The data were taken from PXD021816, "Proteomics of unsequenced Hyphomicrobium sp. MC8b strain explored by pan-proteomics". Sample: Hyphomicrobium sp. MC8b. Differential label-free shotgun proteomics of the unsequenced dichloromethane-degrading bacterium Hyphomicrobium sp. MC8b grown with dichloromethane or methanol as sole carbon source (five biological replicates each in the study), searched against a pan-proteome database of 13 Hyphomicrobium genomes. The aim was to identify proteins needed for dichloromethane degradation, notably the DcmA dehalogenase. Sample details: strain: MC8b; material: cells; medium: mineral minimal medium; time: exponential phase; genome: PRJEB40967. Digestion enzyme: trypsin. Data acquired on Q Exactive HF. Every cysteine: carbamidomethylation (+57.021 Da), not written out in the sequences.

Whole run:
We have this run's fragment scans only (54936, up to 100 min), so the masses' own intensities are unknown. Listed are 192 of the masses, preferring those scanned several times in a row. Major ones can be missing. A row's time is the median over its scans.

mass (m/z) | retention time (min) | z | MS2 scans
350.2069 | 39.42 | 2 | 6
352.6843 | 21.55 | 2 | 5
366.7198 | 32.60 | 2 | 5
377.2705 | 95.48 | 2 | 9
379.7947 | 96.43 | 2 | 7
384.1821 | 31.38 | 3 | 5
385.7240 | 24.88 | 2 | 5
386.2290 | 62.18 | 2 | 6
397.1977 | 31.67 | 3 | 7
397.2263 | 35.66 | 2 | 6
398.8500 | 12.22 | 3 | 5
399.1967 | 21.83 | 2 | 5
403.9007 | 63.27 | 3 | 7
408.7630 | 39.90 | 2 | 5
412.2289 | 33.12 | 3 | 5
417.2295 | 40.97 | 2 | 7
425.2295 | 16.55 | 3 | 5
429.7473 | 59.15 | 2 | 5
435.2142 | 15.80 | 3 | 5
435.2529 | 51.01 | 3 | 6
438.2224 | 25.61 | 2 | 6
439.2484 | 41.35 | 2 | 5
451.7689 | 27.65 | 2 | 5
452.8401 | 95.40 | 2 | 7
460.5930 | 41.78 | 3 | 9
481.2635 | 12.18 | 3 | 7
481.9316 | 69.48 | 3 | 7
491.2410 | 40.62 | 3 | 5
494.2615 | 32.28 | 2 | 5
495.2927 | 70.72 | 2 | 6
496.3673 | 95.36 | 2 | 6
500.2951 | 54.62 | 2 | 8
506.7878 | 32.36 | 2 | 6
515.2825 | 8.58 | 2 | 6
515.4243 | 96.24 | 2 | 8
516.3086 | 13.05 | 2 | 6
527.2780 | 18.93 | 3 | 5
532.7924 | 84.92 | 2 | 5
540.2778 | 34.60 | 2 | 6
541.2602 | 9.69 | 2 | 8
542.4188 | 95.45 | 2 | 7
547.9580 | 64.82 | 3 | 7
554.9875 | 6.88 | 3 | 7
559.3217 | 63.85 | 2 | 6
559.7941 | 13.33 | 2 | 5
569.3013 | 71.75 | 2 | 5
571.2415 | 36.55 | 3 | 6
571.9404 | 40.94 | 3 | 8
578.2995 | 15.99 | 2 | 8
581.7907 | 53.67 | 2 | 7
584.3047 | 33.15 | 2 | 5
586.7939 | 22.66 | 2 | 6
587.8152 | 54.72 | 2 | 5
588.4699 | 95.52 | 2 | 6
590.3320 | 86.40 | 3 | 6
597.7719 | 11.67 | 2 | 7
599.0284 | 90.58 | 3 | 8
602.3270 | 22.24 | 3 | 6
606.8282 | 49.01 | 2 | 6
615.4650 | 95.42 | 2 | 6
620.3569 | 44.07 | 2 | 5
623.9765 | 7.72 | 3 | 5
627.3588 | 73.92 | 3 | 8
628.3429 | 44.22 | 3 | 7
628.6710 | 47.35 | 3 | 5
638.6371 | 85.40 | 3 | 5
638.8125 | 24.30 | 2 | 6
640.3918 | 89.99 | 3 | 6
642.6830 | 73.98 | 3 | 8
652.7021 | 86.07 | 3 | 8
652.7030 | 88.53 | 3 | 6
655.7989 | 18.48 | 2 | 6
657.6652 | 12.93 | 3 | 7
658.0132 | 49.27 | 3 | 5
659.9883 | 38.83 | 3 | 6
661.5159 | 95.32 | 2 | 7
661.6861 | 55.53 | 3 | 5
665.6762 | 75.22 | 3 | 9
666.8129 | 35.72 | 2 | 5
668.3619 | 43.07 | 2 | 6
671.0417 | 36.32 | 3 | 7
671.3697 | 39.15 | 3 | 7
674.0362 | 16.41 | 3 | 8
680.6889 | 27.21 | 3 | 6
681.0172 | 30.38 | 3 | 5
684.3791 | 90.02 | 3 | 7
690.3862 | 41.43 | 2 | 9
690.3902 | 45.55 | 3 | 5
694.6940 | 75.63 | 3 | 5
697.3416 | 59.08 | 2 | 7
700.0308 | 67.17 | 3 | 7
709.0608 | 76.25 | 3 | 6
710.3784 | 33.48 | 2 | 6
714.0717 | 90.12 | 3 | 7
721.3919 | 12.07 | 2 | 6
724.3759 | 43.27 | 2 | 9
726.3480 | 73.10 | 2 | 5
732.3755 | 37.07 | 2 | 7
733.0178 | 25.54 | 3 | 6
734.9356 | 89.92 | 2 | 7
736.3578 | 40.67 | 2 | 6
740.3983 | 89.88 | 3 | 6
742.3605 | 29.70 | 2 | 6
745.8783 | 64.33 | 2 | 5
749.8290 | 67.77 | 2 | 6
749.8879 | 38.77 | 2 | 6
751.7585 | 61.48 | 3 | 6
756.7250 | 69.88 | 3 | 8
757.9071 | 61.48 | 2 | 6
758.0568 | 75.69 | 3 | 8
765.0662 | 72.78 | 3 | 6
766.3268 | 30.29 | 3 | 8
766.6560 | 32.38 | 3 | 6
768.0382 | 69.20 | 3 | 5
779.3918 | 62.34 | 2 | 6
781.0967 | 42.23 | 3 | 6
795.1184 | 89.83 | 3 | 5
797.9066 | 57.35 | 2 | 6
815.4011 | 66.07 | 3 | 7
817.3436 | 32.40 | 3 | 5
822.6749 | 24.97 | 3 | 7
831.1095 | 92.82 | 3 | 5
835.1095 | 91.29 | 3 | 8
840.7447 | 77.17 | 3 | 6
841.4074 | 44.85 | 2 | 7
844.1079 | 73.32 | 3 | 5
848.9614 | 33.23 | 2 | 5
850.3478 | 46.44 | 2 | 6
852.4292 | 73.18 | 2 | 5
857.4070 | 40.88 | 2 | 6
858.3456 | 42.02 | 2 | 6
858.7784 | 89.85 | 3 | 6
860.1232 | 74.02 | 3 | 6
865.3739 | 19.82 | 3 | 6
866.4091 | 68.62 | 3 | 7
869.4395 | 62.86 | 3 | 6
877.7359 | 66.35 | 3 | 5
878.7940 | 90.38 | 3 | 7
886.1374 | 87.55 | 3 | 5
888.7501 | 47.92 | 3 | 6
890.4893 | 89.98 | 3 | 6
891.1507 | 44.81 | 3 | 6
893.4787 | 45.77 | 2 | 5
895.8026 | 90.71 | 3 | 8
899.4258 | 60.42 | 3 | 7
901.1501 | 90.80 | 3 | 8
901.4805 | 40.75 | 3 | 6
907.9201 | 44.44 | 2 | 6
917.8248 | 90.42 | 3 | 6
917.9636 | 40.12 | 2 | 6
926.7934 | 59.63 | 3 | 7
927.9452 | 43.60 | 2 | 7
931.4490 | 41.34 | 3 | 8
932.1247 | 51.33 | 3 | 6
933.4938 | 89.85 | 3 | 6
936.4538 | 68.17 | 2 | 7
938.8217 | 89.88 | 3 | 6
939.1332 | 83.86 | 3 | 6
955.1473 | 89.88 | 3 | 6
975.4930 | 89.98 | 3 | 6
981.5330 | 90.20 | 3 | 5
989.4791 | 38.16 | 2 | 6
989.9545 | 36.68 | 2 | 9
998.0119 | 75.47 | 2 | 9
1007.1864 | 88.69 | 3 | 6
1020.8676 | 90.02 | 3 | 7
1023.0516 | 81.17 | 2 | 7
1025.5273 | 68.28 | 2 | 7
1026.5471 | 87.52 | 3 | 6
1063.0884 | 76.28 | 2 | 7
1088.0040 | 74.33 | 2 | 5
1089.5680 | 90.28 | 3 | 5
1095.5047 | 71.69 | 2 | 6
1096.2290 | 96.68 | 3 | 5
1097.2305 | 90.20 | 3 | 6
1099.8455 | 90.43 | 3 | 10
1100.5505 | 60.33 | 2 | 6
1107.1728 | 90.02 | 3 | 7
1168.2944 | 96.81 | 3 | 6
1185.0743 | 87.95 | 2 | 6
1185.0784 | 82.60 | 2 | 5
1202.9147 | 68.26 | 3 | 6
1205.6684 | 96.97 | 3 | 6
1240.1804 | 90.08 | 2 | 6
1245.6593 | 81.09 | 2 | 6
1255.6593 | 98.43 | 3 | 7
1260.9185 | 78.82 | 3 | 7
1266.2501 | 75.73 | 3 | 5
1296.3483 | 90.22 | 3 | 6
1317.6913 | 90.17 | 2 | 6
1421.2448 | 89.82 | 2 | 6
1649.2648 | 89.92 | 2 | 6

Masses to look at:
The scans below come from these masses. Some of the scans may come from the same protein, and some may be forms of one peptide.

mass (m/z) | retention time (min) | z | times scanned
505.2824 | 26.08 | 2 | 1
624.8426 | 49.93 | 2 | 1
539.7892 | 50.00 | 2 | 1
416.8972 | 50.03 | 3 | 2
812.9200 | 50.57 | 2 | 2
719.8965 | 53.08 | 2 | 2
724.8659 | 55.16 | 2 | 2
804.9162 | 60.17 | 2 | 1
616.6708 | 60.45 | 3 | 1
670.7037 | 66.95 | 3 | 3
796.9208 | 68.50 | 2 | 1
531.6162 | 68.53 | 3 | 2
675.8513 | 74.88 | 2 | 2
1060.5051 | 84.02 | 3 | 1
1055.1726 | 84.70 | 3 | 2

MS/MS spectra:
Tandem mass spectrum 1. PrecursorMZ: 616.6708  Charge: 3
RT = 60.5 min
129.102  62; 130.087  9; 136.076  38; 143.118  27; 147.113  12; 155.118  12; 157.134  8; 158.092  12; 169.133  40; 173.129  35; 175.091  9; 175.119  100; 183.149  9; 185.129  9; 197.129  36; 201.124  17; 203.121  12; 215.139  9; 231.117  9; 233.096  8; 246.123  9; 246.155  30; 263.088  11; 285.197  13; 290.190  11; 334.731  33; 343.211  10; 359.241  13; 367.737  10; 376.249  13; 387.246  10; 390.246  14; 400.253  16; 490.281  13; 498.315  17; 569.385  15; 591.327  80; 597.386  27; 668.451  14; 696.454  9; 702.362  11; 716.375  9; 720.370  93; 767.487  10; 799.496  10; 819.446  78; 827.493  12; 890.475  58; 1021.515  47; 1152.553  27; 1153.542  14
Fragment annotation: y(1) 175.12; y(2) 246.16; y(3) 359.24; y(4) 490.28; y(5) 591.33; y(6) 720.37; y(7) 819.45; y(8) 890.48; y(9) 1021.52; y(10) 1152.55; b(4) 498.32; b(5) 597.39; b(6) 696.45; b(7) 827.49; y(1)-NH3 158.09; y(6)-H2O 702.36; b(5)-H2O++ 290.19; a(5) 569.39; a(7) 799.50; int IA-CO 157.13; int IA 185.13; int VM-CO 203.12; int VM 231.12; int TM 233.10; int MM 263.09
Peptide call: VRNKVVMMAVETMIAR
ID confidence: very strong
Also possible: none
From: Acyl-CoA dehydrogenase domain-containing protein (HYPDE_23628, N0B796, Hyphomicrobium denitrificans)

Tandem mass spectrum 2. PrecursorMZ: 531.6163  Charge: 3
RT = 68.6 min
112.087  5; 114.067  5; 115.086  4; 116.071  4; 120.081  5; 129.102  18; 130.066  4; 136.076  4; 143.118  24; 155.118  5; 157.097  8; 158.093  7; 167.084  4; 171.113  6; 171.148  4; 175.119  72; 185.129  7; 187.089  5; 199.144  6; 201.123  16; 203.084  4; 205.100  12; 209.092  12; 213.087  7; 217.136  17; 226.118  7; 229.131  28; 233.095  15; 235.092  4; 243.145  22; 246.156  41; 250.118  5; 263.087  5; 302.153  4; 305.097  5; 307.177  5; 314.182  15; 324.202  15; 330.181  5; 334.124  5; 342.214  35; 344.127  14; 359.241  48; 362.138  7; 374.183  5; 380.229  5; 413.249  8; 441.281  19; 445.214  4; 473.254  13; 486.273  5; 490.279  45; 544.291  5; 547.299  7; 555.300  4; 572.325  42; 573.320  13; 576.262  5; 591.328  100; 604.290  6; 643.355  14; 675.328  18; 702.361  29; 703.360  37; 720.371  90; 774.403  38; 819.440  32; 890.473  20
Against scan 1, this peptide measures about 255.16 Da lighter. Shared peaks include scan 1's y(1), y(2), y(3), y(4), y(5), y(6), y(7) and y(8). Shifted by that mass: that scan's b(4) to 243.15 (b(2) here), b(5) to 342.21 (b(3) here), b(6) to 441.28 (b(4) here), b(7) to 572.33 (b(5) here).
Fragment annotation: y(1) 175.12; y(2) 246.16; y(3) 359.24; y(4) 490.28; y(5) 591.33; y(6) 720.37; y(7) 819.44; y(8) 890.47; b(2) 243.15; b(3) 342.21; b(4) 441.28; b(5) 572.33; b(6) 703.36; b(7) 774.40; y(1)-NH3 158.09; y(2)-NH3 229.13; y(4)-NH3 473.25; y(5)-H2O 573.32; y(6)-H2O 702.36; b(2)-NH3 226.12; b(3)-H2O 324.20; b(5)-NH3 555.30; int AV-CO 143.12; int AV 171.11; int VV-CO 171.15; int IA 185.13; int VV 199.14; int MA 203.08; int TM-CO 205.10; int TM 233.10; int MM-CO 235.09; int MM 263.09; int MAV 302.15; int MMA 334.12; int ETM-H2O 344.13; int ETM 362.14; imm(R-NH3) 112.09
Peptide call: NKVVMMAVETMIAR
ID confidence: very strong
Also possible: none
From: Acyl-CoA dehydrogenase domain-containing protein (HYPDE_23628, N0B796, Hyphomicrobium denitrificans)

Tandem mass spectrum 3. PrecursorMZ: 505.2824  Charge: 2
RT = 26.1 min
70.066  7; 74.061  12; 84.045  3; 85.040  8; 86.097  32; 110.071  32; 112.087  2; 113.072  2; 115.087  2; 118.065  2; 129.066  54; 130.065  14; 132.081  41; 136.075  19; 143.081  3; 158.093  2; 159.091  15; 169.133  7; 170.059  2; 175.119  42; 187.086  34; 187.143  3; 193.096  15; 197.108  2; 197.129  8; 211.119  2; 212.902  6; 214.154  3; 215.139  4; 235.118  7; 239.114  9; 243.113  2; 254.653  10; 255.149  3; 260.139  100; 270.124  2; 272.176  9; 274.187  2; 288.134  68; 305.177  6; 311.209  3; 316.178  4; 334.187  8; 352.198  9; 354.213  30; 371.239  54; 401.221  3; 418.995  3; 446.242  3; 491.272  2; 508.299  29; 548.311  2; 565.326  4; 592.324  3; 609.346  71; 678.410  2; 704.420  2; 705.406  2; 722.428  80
Fragment annotation: y(1) 175.12; y(2) 274.19; y(3) 371.24; y(4) 508.30; y(4)++ 254.65; y(5) 609.35; y(5)++ 305.18; y(6) 722.43; b(2) 288.13; b(3) 401.22; y(1)-NH3 158.09; y(3)-NH3 354.21; y(4)-NH3 491.27; y(5)-NH3 592.32; y(6)-H2O 704.42; y(6)-NH3 705.41; y(7)-NH3++ 446.24; b(2)-H2O 270.12; a(1) 74.06; a(2) 260.14; int PV-CO 169.13; int IT-CO 187.14; int PV 197.13; int TH-CO 211.12; int IT 215.14; int HP 235.12; int TH 239.11; int HPV 334.19; int ITH 352.20; imm(P) 70.07; imm(L/I) 86.10; imm(H) 110.07; imm(R-NH3) 112.09; imm(W) 159.09
Peptide call: TWITHPVR
ID confidence: very strong
Also possible: none
From: Acyl-CoA dehydrogenase domain-containing protein (HYPDE_23628, N0B796, Hyphomicrobium denitrificans)

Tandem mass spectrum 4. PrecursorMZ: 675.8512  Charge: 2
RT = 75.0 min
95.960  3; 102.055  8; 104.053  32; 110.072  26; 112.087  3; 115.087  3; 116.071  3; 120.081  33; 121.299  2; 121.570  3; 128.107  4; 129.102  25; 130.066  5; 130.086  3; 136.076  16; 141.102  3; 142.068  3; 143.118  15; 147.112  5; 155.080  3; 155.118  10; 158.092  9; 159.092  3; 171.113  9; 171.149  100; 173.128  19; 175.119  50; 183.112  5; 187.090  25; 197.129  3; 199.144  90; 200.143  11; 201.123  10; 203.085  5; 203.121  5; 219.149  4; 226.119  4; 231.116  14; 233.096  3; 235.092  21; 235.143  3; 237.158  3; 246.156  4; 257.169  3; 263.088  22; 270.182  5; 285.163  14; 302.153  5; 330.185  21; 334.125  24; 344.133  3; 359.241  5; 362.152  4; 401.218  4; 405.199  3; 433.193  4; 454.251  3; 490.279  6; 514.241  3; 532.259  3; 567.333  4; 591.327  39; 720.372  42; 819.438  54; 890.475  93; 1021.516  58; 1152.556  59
Compared with scan 2, the neutral mass is about 242.14 Da lighter. Shared peaks include that scan's y(1), y(2), y(3), y(4), y(5), y(6), y(7) and y(8). Moved by the same mass: that scan's b(4) to 199.14 (b(2) here), b(5) to 330.19 (b(3) here), b(7) to 532.26 (b(5) here).
Fragment annotation: y(1) 175.12; y(2) 246.16; y(3) 359.24; y(4) 490.28; y(5) 591.33; y(6) 720.37; y(7) 819.44; y(8) 890.48; y(9) 1021.52; y(10) 1152.56; b(2) 199.14; b(3) 330.19; b(5) 532.26; y(1)-NH3 158.09; y(7)-H2O++ 401.22; a(2) 171.15; int AV-CO 143.12; int AV 171.11; int MA 203.09; int VM-CO 203.12; int VM 231.12; int TM 233.10; int MM-CO 235.09; int MM 263.09; int MAV 302.15; int MMA 334.13; int VMMA 433.19; imm(E) 102.06; imm(M) 104.05; imm(R-NH3) 112.09
Peptide call: VVMMAVETMIAR
ID confidence: very strong
Also possible: none
From: Acyl-CoA dehydrogenase domain-containing protein (HYPDE_23628, N0B796, Hyphomicrobium denitrificans)

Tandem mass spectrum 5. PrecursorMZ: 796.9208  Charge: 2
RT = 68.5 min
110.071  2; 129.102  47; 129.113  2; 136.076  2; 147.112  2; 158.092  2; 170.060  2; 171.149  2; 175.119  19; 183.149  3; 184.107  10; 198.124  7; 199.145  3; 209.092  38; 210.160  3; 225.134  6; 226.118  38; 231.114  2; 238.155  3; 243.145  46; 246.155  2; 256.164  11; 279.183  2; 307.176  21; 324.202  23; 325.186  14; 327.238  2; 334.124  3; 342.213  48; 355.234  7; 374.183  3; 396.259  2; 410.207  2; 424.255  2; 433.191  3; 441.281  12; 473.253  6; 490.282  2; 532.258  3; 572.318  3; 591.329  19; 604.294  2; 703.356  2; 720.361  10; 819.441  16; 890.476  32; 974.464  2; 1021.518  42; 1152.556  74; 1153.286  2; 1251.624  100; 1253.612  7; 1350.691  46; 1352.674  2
The same neutral mass as scan 2, at another charge and at about the same time. The peaks in common include that scan's b(6), y(1), y(2), y(4), y(5), y(6), y(7) and y(8).
Fragment annotation: y(1) 175.12; y(2) 246.16; y(4) 490.28; y(5) 591.33; y(6) 720.36; y(7) 819.44; y(8) 890.48; y(9) 1021.52; y(10) 1152.56; y(11) 1251.62; y(12) 1350.69; b(2) 243.15; b(3) 342.21; b(4) 441.28; b(5) 572.32; b(6) 703.36; y(1)-NH3 158.09; y(4)-NH3 473.25; b(2)-H2O 225.13; b(2)-NH3 226.12; b(3)-H2O 324.20; b(3)-NH3 325.19; b(4)-NH3 424.26; int VV-CO 171.15; int VV 199.15; int VM 231.11; int KVV 327.24; int MMA 334.12; int VMMA 433.19; imm(R) 129.11
Peptide call: NKVVMMAVETMIAR
ID confidence: very strong
Also possible: none
From: Acyl-CoA dehydrogenase domain-containing protein (HYPDE_23628, N0B796, Hyphomicrobium denitrificans)

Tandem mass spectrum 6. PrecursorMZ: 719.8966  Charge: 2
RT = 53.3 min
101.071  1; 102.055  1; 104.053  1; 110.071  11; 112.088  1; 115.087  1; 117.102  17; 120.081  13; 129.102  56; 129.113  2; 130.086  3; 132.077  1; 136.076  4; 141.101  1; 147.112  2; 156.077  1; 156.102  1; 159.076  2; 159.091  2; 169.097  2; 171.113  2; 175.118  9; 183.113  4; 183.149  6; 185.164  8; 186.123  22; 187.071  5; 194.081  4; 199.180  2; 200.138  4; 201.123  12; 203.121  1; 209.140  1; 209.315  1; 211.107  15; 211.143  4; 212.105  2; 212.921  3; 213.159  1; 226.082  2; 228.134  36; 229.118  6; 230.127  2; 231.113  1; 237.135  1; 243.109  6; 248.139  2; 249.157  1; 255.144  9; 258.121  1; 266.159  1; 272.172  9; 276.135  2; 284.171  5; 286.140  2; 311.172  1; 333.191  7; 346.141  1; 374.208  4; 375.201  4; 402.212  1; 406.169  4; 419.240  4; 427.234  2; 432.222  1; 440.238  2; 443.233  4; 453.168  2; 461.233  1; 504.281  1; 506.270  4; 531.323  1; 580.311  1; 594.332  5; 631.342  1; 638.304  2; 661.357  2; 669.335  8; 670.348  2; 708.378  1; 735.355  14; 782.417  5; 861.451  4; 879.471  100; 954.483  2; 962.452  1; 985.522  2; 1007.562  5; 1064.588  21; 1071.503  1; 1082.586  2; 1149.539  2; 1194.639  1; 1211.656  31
Fragment annotation: y(1) 175.12; y(2) 272.17; y(3) 419.24; y(4) 506.27; y(5) 669.34; y(6) 782.42; y(7) 879.47; y(7)++ 440.24; y(8) 1007.56; y(8)++ 504.28; y(9) 1064.59; y(10) 1211.66; b(2) 228.13; b(3) 375.20; b(4) 432.22; y(2)-NH3 255.14; y(3)-NH3 402.21; y(7)-H2O 861.45; y(10)-NH3 1194.64; y(11)-H2O++ 661.36; b(2)-NH3 211.11; a(2) 200.14; int PI-CO 183.15; int GK 186.12; int PI 211.14; int QF-CO 248.14; int QF 276.14; int FGK 333.19; int PIY 374.21; imm(Q) 101.07; imm(R-NH3) 112.09; imm(F) 120.08; imm(R) 129.11; imm(Y) 136.08
Peptide call: VQFGKPIYSFPR
ID confidence: very strong
Also possible: none
From: Acyl-CoA dehydrogenase domain-containing protein (HYPDE_23628, N0B796, Hyphomicrobium denitrificans)

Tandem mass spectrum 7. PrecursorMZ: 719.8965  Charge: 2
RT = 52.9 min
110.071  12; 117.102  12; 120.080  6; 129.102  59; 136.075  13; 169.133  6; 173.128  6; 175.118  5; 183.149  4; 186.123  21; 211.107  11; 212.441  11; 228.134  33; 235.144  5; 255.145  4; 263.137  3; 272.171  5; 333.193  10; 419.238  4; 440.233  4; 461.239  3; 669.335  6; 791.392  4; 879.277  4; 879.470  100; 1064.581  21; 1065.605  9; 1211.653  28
Same precursor as scan 6 and at about the same time. Recurring here: that scan's y(1), y(2), y(3), y(5), y(7), y(7)++, y(9) and y(10).
Fragment annotation: y(1) 175.12; y(2) 272.17; y(3) 419.24; y(5) 669.34; y(7) 879.47; y(7)++ 440.23; y(9) 1064.58; y(10) 1211.65; b(2) 228.13; y(2)-NH3 255.15; b(2)-NH3 211.11; int GK 186.12; int FGK 333.19; int PIYS 461.24; imm(F) 120.08; imm(Y) 136.08
Peptide call: VQFGKPIYSFPR
ID confidence: very strong
Also possible: none
From: Acyl-CoA dehydrogenase domain-containing protein (HYPDE_23628, N0B796, Hyphomicrobium denitrificans)

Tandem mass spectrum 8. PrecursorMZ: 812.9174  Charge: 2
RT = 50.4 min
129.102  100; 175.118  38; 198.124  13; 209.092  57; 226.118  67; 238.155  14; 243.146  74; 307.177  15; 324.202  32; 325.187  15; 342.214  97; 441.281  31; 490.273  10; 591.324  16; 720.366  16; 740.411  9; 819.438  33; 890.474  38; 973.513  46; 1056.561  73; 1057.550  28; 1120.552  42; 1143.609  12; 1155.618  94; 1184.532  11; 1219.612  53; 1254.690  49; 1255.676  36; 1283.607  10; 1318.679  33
Compared with scan 2, the neutral mass is about 31.99 Da heavier. Recurring here: that scan's b(3), b(4), y(1), y(4), y(5), y(6), y(7) and y(8).
Fragment annotation: y(1) 175.12; y(4) 490.27; y(5) 591.32; y(6) 720.37; y(7) 819.44; y(8) 890.47; y(10) 1184.53; y(11) 1283.61; b(2) 243.15; b(3) 342.21; b(4) 441.28; y(9)-CH4SO 973.51; y(11)-CH4SO 1219.61; y(12)-CH4SO 1318.68; b(2)-NH3 226.12; b(3)-H2O 324.20; b(3)-NH3 325.19
Peptide call: NKVVM[Oxidation]M[Oxidation]AVETMIAR
ID confidence: very strong
Also possible: none
From: Acyl-CoA dehydrogenase domain-containing protein (HYPDE_23628, N0B796, Hyphomicrobium denitrificans)

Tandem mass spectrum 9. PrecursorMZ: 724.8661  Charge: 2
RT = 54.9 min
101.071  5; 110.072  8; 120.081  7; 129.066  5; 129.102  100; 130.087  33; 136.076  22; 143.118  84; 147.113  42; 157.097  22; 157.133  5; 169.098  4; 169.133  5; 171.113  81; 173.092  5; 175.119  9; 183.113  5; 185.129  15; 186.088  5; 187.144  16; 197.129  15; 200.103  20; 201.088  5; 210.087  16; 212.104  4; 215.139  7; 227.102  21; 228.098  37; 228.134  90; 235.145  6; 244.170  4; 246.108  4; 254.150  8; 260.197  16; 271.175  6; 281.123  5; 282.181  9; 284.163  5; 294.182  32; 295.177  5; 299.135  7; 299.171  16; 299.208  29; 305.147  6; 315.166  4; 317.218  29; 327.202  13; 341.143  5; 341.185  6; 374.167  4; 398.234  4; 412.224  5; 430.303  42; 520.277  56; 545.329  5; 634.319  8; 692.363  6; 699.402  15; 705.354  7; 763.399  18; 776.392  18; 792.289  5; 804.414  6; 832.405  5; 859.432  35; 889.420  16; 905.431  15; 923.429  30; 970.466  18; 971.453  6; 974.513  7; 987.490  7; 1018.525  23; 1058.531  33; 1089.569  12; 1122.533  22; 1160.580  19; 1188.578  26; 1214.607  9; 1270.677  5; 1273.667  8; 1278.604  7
Fragment annotation: y(1) 147.11; y(2) 260.20; y(3) 317.22; y(4) 430.30; y(5) 545.33; y(6) 692.36; y(7) 763.40; y(8) 923.43; y(10) 1122.53; b(2) 171.11; b(3) 228.13; b(4) 327.20; y(1)-H2O 129.10; y(1)-NH3 130.09; y(3)-H2O 299.21; y(7)-CH4SO 699.40; y(8)-CH4SO 859.43; y(9)-CH4SO 987.49; y(10)-CH4SO 1058.53; a(2) 143.12; int VAQ 299.17; imm(Q) 101.07
Peptide call: AVGVAQCAM[Oxidation]DLGLK
ID confidence: very strong
Also possible: none
From: Acyl-CoA dehydrogenase domain-containing protein (HYPDE_23628, N0B796, Hyphomicrobium denitrificans)

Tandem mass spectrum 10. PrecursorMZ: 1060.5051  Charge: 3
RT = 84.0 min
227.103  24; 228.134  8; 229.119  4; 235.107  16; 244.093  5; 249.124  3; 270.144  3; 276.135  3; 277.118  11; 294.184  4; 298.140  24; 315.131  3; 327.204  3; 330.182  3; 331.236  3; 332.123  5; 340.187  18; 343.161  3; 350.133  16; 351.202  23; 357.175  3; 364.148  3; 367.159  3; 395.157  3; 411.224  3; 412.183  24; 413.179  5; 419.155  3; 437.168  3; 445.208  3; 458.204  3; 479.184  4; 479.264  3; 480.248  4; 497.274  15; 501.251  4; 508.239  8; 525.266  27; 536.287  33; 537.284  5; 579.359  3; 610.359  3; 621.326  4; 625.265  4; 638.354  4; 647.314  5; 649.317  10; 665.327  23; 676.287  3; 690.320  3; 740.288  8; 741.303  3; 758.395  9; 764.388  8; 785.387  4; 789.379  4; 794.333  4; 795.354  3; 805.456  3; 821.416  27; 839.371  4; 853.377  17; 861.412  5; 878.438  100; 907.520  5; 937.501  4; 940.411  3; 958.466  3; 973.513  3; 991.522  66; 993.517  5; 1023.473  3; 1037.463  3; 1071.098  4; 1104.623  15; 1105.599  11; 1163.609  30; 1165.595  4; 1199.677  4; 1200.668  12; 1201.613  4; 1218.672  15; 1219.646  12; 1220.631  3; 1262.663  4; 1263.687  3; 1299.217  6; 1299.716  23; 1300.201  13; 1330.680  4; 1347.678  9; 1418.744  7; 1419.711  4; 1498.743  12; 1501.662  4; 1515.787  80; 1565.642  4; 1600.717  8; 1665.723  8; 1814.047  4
Fragment annotation: y(2) 294.18; y(3) 351.20; y(4) 479.26; y(5) 536.29; y(6) 665.33; y(7) 764.39; y(8) 821.42; y(9) 878.44; y(10) 991.52; y(11) 1104.62; y(12) 1219.65; b(5) 625.27; b(6) 740.29; b(7) 853.38; b(8) 940.41; b(18)++ 1037.46; y(6)-H2O 647.31; y(9)-NH3 861.41; y(10)-H2O 973.51; y(12)-H2O 1201.61; b(7)-CH4SO 789.38; b(9)-CH4SO 1023.47; int LGG 228.13; int EGQ 315.13; int LGGV 327.20; int SFD-H2O 332.12; int GGVE 343.16; int SFD 350.13
Peptide call: GM[Oxidation]KEYDISFDNFEVPAVN[Deamidated]LLGGVEGQGFK with an M+2 precursor
ID confidence: moderate
Also possible: GM[Oxidation]KEYDISFDN[Deamidated]FEVPAVNLLGGVEGQGFK with an M+2 precursor - very weak
From: Acyl-CoA dehydrogenase domain-containing protein (HYPDE_23628, N0B796, Hyphomicrobium denitrificans)

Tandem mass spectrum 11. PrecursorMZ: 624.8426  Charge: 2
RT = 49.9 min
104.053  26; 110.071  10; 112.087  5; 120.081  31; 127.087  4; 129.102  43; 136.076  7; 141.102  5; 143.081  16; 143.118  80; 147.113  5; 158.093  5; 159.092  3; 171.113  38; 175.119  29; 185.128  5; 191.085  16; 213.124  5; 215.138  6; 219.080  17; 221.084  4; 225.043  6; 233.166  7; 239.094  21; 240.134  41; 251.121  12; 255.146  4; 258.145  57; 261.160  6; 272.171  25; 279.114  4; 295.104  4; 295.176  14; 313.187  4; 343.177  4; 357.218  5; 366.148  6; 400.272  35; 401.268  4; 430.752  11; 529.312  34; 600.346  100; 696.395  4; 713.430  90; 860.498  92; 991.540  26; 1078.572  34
Fragment annotation: y(1) 175.12; y(2) 272.17; y(4) 529.31; y(5) 600.35; y(6) 713.43; y(6)++ 357.22; y(7) 860.50; y(7)++ 430.75; y(8) 991.54; y(9) 1078.57; b(2) 171.11; b(3) 258.15; y(1)-NH3 158.09; y(2)-NH3 255.15; b(3)-H2O 240.13; a(2) 143.12; int LA 185.13; int SM-CO 191.09; int SM 219.08; int FL-CO 233.17; int MF-CO 251.12; int FL 261.16; int MF 279.11; int SMF 366.15; imm(M) 104.05; imm(R-NH3) 112.09; imm(F) 120.08
Peptide call: GLSMFLAEKPR
ID confidence: weak
Also possible: GLSMFIAEKPR - weak
The sequence fits with Ile and with Leu.
From: Acyl-CoA dehydrogenase domain-containing protein (HYPDE_23628, N0B796, Hyphomicrobium denitrificans)

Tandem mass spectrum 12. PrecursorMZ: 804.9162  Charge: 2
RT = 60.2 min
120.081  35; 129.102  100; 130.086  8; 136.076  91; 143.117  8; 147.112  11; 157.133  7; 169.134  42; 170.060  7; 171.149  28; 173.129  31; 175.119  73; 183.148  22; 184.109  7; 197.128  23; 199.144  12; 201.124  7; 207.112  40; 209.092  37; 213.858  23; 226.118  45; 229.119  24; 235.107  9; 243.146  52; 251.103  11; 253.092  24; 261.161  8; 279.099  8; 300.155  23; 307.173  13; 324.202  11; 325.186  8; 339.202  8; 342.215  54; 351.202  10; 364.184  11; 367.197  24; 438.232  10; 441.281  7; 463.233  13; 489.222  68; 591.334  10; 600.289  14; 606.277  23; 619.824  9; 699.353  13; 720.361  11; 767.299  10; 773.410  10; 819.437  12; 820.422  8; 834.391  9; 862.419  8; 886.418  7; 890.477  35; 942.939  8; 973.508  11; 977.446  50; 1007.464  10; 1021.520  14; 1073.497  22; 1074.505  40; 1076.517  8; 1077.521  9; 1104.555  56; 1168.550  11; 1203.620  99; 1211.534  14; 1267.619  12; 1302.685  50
Compared with scan 8, this peptide measures about 16.00 Da lighter. Shared peaks include that scan's b(2), b(3), b(4), y(1), y(5), y(6), y(7) and y(8). Shifted by that mass: that scan's y(10) to 1168.55, y(11) to 1267.62.
Fragment annotation: y(1) 175.12; y(5) 591.33; y(6) 720.36; y(7) 819.44; y(8) 890.48; y(9) 1021.52; y(10) 1168.55; y(11) 1267.62; b(2) 243.15; b(3) 342.22; b(4) 441.28; y(10)-CH4SO 1104.56; y(11)-CH4SO 1203.62; y(12)-CH4SO 1302.69; b(2)-NH3 226.12; b(3)-H2O 324.20; b(3)-NH3 325.19; int AVE 300.16
Peptide call: NKVVM[Oxidation]MAVETMIAR
ID confidence: strong
Also possible: none
From: Acyl-CoA dehydrogenase domain-containing protein (HYPDE_23628, N0B796, Hyphomicrobium denitrificans)

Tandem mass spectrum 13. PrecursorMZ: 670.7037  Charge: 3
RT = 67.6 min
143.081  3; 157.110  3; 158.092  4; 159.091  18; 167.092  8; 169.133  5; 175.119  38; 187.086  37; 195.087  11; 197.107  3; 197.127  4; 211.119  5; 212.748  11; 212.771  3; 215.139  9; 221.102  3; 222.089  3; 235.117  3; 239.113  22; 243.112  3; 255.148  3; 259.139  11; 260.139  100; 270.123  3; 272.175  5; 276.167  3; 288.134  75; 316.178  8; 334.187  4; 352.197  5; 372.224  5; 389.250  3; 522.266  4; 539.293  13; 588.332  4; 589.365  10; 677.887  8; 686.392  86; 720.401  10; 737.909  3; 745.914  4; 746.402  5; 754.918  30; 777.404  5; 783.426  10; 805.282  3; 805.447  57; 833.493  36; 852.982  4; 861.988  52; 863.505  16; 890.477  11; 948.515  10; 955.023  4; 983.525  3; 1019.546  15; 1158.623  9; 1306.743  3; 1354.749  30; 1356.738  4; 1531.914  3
Against scan 3, the neutral mass is about 1000.54 Da heavier. Recurring here: that scan's b(2) and y(1). Moved by the same mass, divided by the ion's charge: that scan's y(4)++ to 754.92 (y(13)++ here), y(5)++ to 805.45 (y(14)++ here).
Fragment annotation: y(1) 175.12; y(2) 276.17; y(3) 389.25; y(5) 589.37; y(6) 720.40; y(7) 833.49; y(8) 948.52; y(9) 1019.55; y(10)++ 588.33; y(12)++ 686.39; y(13)++ 754.92; y(14)++ 805.45; y(15)++ 861.99; y(16)++ 955.02; b(2) 288.13; y(1)-H2O 157.11; y(1)-NH3 158.09; y(2)-NH3 259.14; y(3)-NH3 372.22; y(6)-NH3++ 352.20; y(10)-NH3 1158.62; y(12)-NH3 1354.75; y(12)-NH3++ 677.89; y(13)-H2O++ 745.91; y(13)-NH3++ 746.40; y(15)-H2O++ 852.98; b(2)-H2O 270.12; a(2) 260.14; int PV-CO 169.13; int PV 197.13; int TH-CO 211.12; int IT 215.14; int TH-H2O 221.10; int HP 235.12; int TH 239.11; int HPV 334.19; int PVRAD 539.29; imm(W) 159.09
Peptide call: TWITHPVRADIMTVLTR
ID confidence: very strong
Also possible: none
From: Acyl-CoA dehydrogenase domain-containing protein (HYPDE_23628, N0B796, Hyphomicrobium denitrificans)

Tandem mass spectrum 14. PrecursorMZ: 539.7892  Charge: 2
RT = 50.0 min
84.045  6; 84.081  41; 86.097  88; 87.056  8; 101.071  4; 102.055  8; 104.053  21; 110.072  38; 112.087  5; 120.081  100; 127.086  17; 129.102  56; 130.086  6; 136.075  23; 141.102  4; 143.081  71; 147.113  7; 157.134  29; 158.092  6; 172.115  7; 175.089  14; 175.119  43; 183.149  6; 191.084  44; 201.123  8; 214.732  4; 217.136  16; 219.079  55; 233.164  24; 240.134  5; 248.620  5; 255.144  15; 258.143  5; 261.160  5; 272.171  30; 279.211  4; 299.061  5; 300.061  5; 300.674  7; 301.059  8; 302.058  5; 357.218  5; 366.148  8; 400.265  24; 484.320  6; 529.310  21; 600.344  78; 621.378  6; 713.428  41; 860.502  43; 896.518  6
Fragment annotation: y(1) 175.12; y(2) 272.17; y(3) 400.27; y(4) 529.31; y(5) 600.34; y(5)++ 300.67; y(6) 713.43; y(6)++ 357.22; y(7) 860.50; b(2) 219.08; b(3) 366.15; y(1)-NH3 158.09; y(2)-NH3 255.14; a(2) 191.08; int FL-CO 233.16; int EK-H2O 240.13; int EK 258.14; int FL 261.16; imm(E-H2O) 84.05; imm(K-NH3) 84.08; imm(L/I) 86.10; imm(E) 102.06; imm(M) 104.05; imm(R-NH3) 112.09; imm(F) 120.08
Peptide call: SMFLAEKPR
ID confidence: weak
Also possible: SMFIAEKPR - weak
The sequence fits with Ile and with Leu.
From: Acyl-CoA dehydrogenase domain-containing protein (HYPDE_23628, N0B796, Hyphomicrobium denitrificans)

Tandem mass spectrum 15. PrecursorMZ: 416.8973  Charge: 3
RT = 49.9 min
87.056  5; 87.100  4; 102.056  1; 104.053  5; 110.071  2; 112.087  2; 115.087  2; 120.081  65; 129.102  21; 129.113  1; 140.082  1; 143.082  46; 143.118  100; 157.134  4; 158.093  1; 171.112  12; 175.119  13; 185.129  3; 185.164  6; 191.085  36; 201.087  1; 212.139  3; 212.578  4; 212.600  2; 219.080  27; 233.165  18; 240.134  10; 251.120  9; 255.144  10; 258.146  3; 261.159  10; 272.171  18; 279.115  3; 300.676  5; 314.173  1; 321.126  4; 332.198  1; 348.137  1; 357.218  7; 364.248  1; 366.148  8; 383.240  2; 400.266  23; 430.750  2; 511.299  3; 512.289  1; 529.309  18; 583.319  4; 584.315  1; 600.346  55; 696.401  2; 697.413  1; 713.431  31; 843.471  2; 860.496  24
Fragment annotation: y(1) 175.12; y(2) 272.17; y(3) 400.27; y(4) 529.31; y(5) 600.35; y(5)++ 300.68; y(6) 713.43; y(6)++ 357.22; y(7) 860.50; y(7)++ 430.75; b(2) 171.11; b(3) 258.15; y(1)-NH3 158.09; y(2)-NH3 255.14; y(3)-NH3 383.24; y(4)-H2O 511.30; y(5)-NH3 583.32; y(6)-NH3 696.40; y(7)-NH3 843.47; b(3)-H2O 240.13; a(2) 143.12; int LA-CO 157.13; int LA 185.13; int SM-CO 191.09; int AE 201.09; int SM 219.08; int FL-CO 233.17; int MF-CO 251.12; int FL 261.16; int MF 279.12; int LAE 314.17; int FLA 332.20; int SMF-H2O 348.14; int SMF 366.15; imm(E) 102.06; imm(M) 104.05; imm(R-NH3) 112.09; imm(F) 120.08; imm(R) 129.11
Peptide call: GLSMFLAEKPR
ID confidence: weak
Also possible: GLSMFIAEKPR - weak
The sequence fits with Ile and with Leu.
From: Acyl-CoA dehydrogenase domain-containing protein (HYPDE_23628, N0B796, Hyphomicrobium denitrificans)

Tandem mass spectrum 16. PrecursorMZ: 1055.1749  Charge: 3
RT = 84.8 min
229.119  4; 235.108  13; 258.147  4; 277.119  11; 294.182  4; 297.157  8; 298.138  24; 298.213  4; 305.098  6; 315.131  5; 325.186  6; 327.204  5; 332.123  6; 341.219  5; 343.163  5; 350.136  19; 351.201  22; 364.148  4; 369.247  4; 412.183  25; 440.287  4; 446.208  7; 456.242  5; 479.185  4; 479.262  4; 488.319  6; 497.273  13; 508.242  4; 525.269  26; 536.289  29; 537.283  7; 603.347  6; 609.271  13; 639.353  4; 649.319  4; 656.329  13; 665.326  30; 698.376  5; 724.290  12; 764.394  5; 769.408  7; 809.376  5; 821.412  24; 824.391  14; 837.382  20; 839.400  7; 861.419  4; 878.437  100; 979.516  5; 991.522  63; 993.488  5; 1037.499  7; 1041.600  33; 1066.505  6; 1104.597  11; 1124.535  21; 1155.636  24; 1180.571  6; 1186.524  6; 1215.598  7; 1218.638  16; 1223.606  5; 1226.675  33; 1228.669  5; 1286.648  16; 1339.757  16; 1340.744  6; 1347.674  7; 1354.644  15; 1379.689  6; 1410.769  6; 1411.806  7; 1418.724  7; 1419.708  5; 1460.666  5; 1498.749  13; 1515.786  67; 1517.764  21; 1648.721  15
Fragment annotation: y(2) 294.18; y(3) 351.20; y(4) 479.26; y(5) 536.29; y(6) 665.33; y(7) 764.39; y(8) 821.41; y(9) 878.44; y(10) 991.52; y(11) 1104.60; y(12) 1218.64; b(4) 446.21; b(5) 609.27; b(6) 724.29; b(7) 837.38; b(10) 1186.52; y(9)-NH3 861.42; y(19)-H2O++ 979.52; y(20)-NH3++ 1037.50; int EGQ 315.13; int VNL 327.20; int SFD-H2O 332.12; int NLL 341.22; int GGVE 343.16; int SFD 350.14; int VNLL 440.29
Peptide call: GMKEYDISFDN[Deamidated]FEVPAVNLLGGVEGQGFK with an M+2 precursor
ID confidence: moderate
Also possible: GMKEYDISFDNFEVPAVNLLGGVEGQGFK with an M+3 precursor - very weak
The extra dalton could be deamidation or an isotope peak.
From: Acyl-CoA dehydrogenase domain-containing protein (HYPDE_23628, N0B796, Hyphomicrobium denitrificans)

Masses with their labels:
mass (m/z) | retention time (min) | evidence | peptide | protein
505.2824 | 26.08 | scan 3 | TWITHPVR | Acyl-CoA dehydrogenase domain-containing protein (N0B796)
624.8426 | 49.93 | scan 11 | GLSMFLAEKPR (I or L uncertain) | Acyl-CoA dehydrogenase domain-containing protein (N0B796)
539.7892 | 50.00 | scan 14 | SMFLAEKPR (I or L uncertain) | Acyl-CoA dehydrogenase domain-containing protein (N0B796)
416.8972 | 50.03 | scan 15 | GLSMFLAEKPR (I or L uncertain) | Acyl-CoA dehydrogenase domain-containing protein (N0B796)
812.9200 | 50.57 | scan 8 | NKVVM[Oxidation]M[Oxidation]AVETMIAR | Acyl-CoA dehydrogenase domain-containing protein (N0B796)
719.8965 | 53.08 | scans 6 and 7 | VQFGKPIYSFPR | Acyl-CoA dehydrogenase domain-containing protein (N0B796)
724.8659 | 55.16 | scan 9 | AVGVAQCAM[Oxidation]DLGLK | Acyl-CoA dehydrogenase domain-containing protein (N0B796)
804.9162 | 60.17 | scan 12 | NKVVM[Oxidation]MAVETMIAR | Acyl-CoA dehydrogenase domain-containing protein (N0B796)
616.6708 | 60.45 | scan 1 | VRNKVVMMAVETMIAR | Acyl-CoA dehydrogenase domain-containing protein (N0B796)
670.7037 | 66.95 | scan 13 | TWITHPVRADIMTVLTR | Acyl-CoA dehydrogenase domain-containing protein (N0B796)
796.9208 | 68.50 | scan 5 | NKVVMMAVETMIAR | Acyl-CoA dehydrogenase domain-containing protein (N0B796)
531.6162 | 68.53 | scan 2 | NKVVMMAVETMIAR | Acyl-CoA dehydrogenase domain-containing protein (N0B796)
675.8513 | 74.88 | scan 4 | VVMMAVETMIAR | Acyl-CoA dehydrogenase domain-containing protein (N0B796)
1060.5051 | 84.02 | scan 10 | GM[Oxidation]KEYDISFDNFEVPAVN[Deamidated]LLGGVEGQGFK with an M+2 precursor (uncertain) | Acyl-CoA dehydrogenase domain-containing protein (N0B796)
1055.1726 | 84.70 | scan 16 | GMKEYDISFDN[Deamidated]FEVPAVNLLGGVEGQGFK with an M+2 precursor (uncertain) | Acyl-CoA dehydrogenase domain-containing protein (N0B796)

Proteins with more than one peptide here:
- Scans 1, 2, 3, 4, 5, 6, 7, 8, 9, 10, 11, 12, 13, 14, 15 and 16: 10 peptides of Acyl-CoA dehydrogenase domain-containing protein (HYPDE_23628, N0B796, Hyphomicrobium denitrificans). These scans cover residues 322-338, 348-358, 382-410, 427-440 and 446-473 of its 559 residues.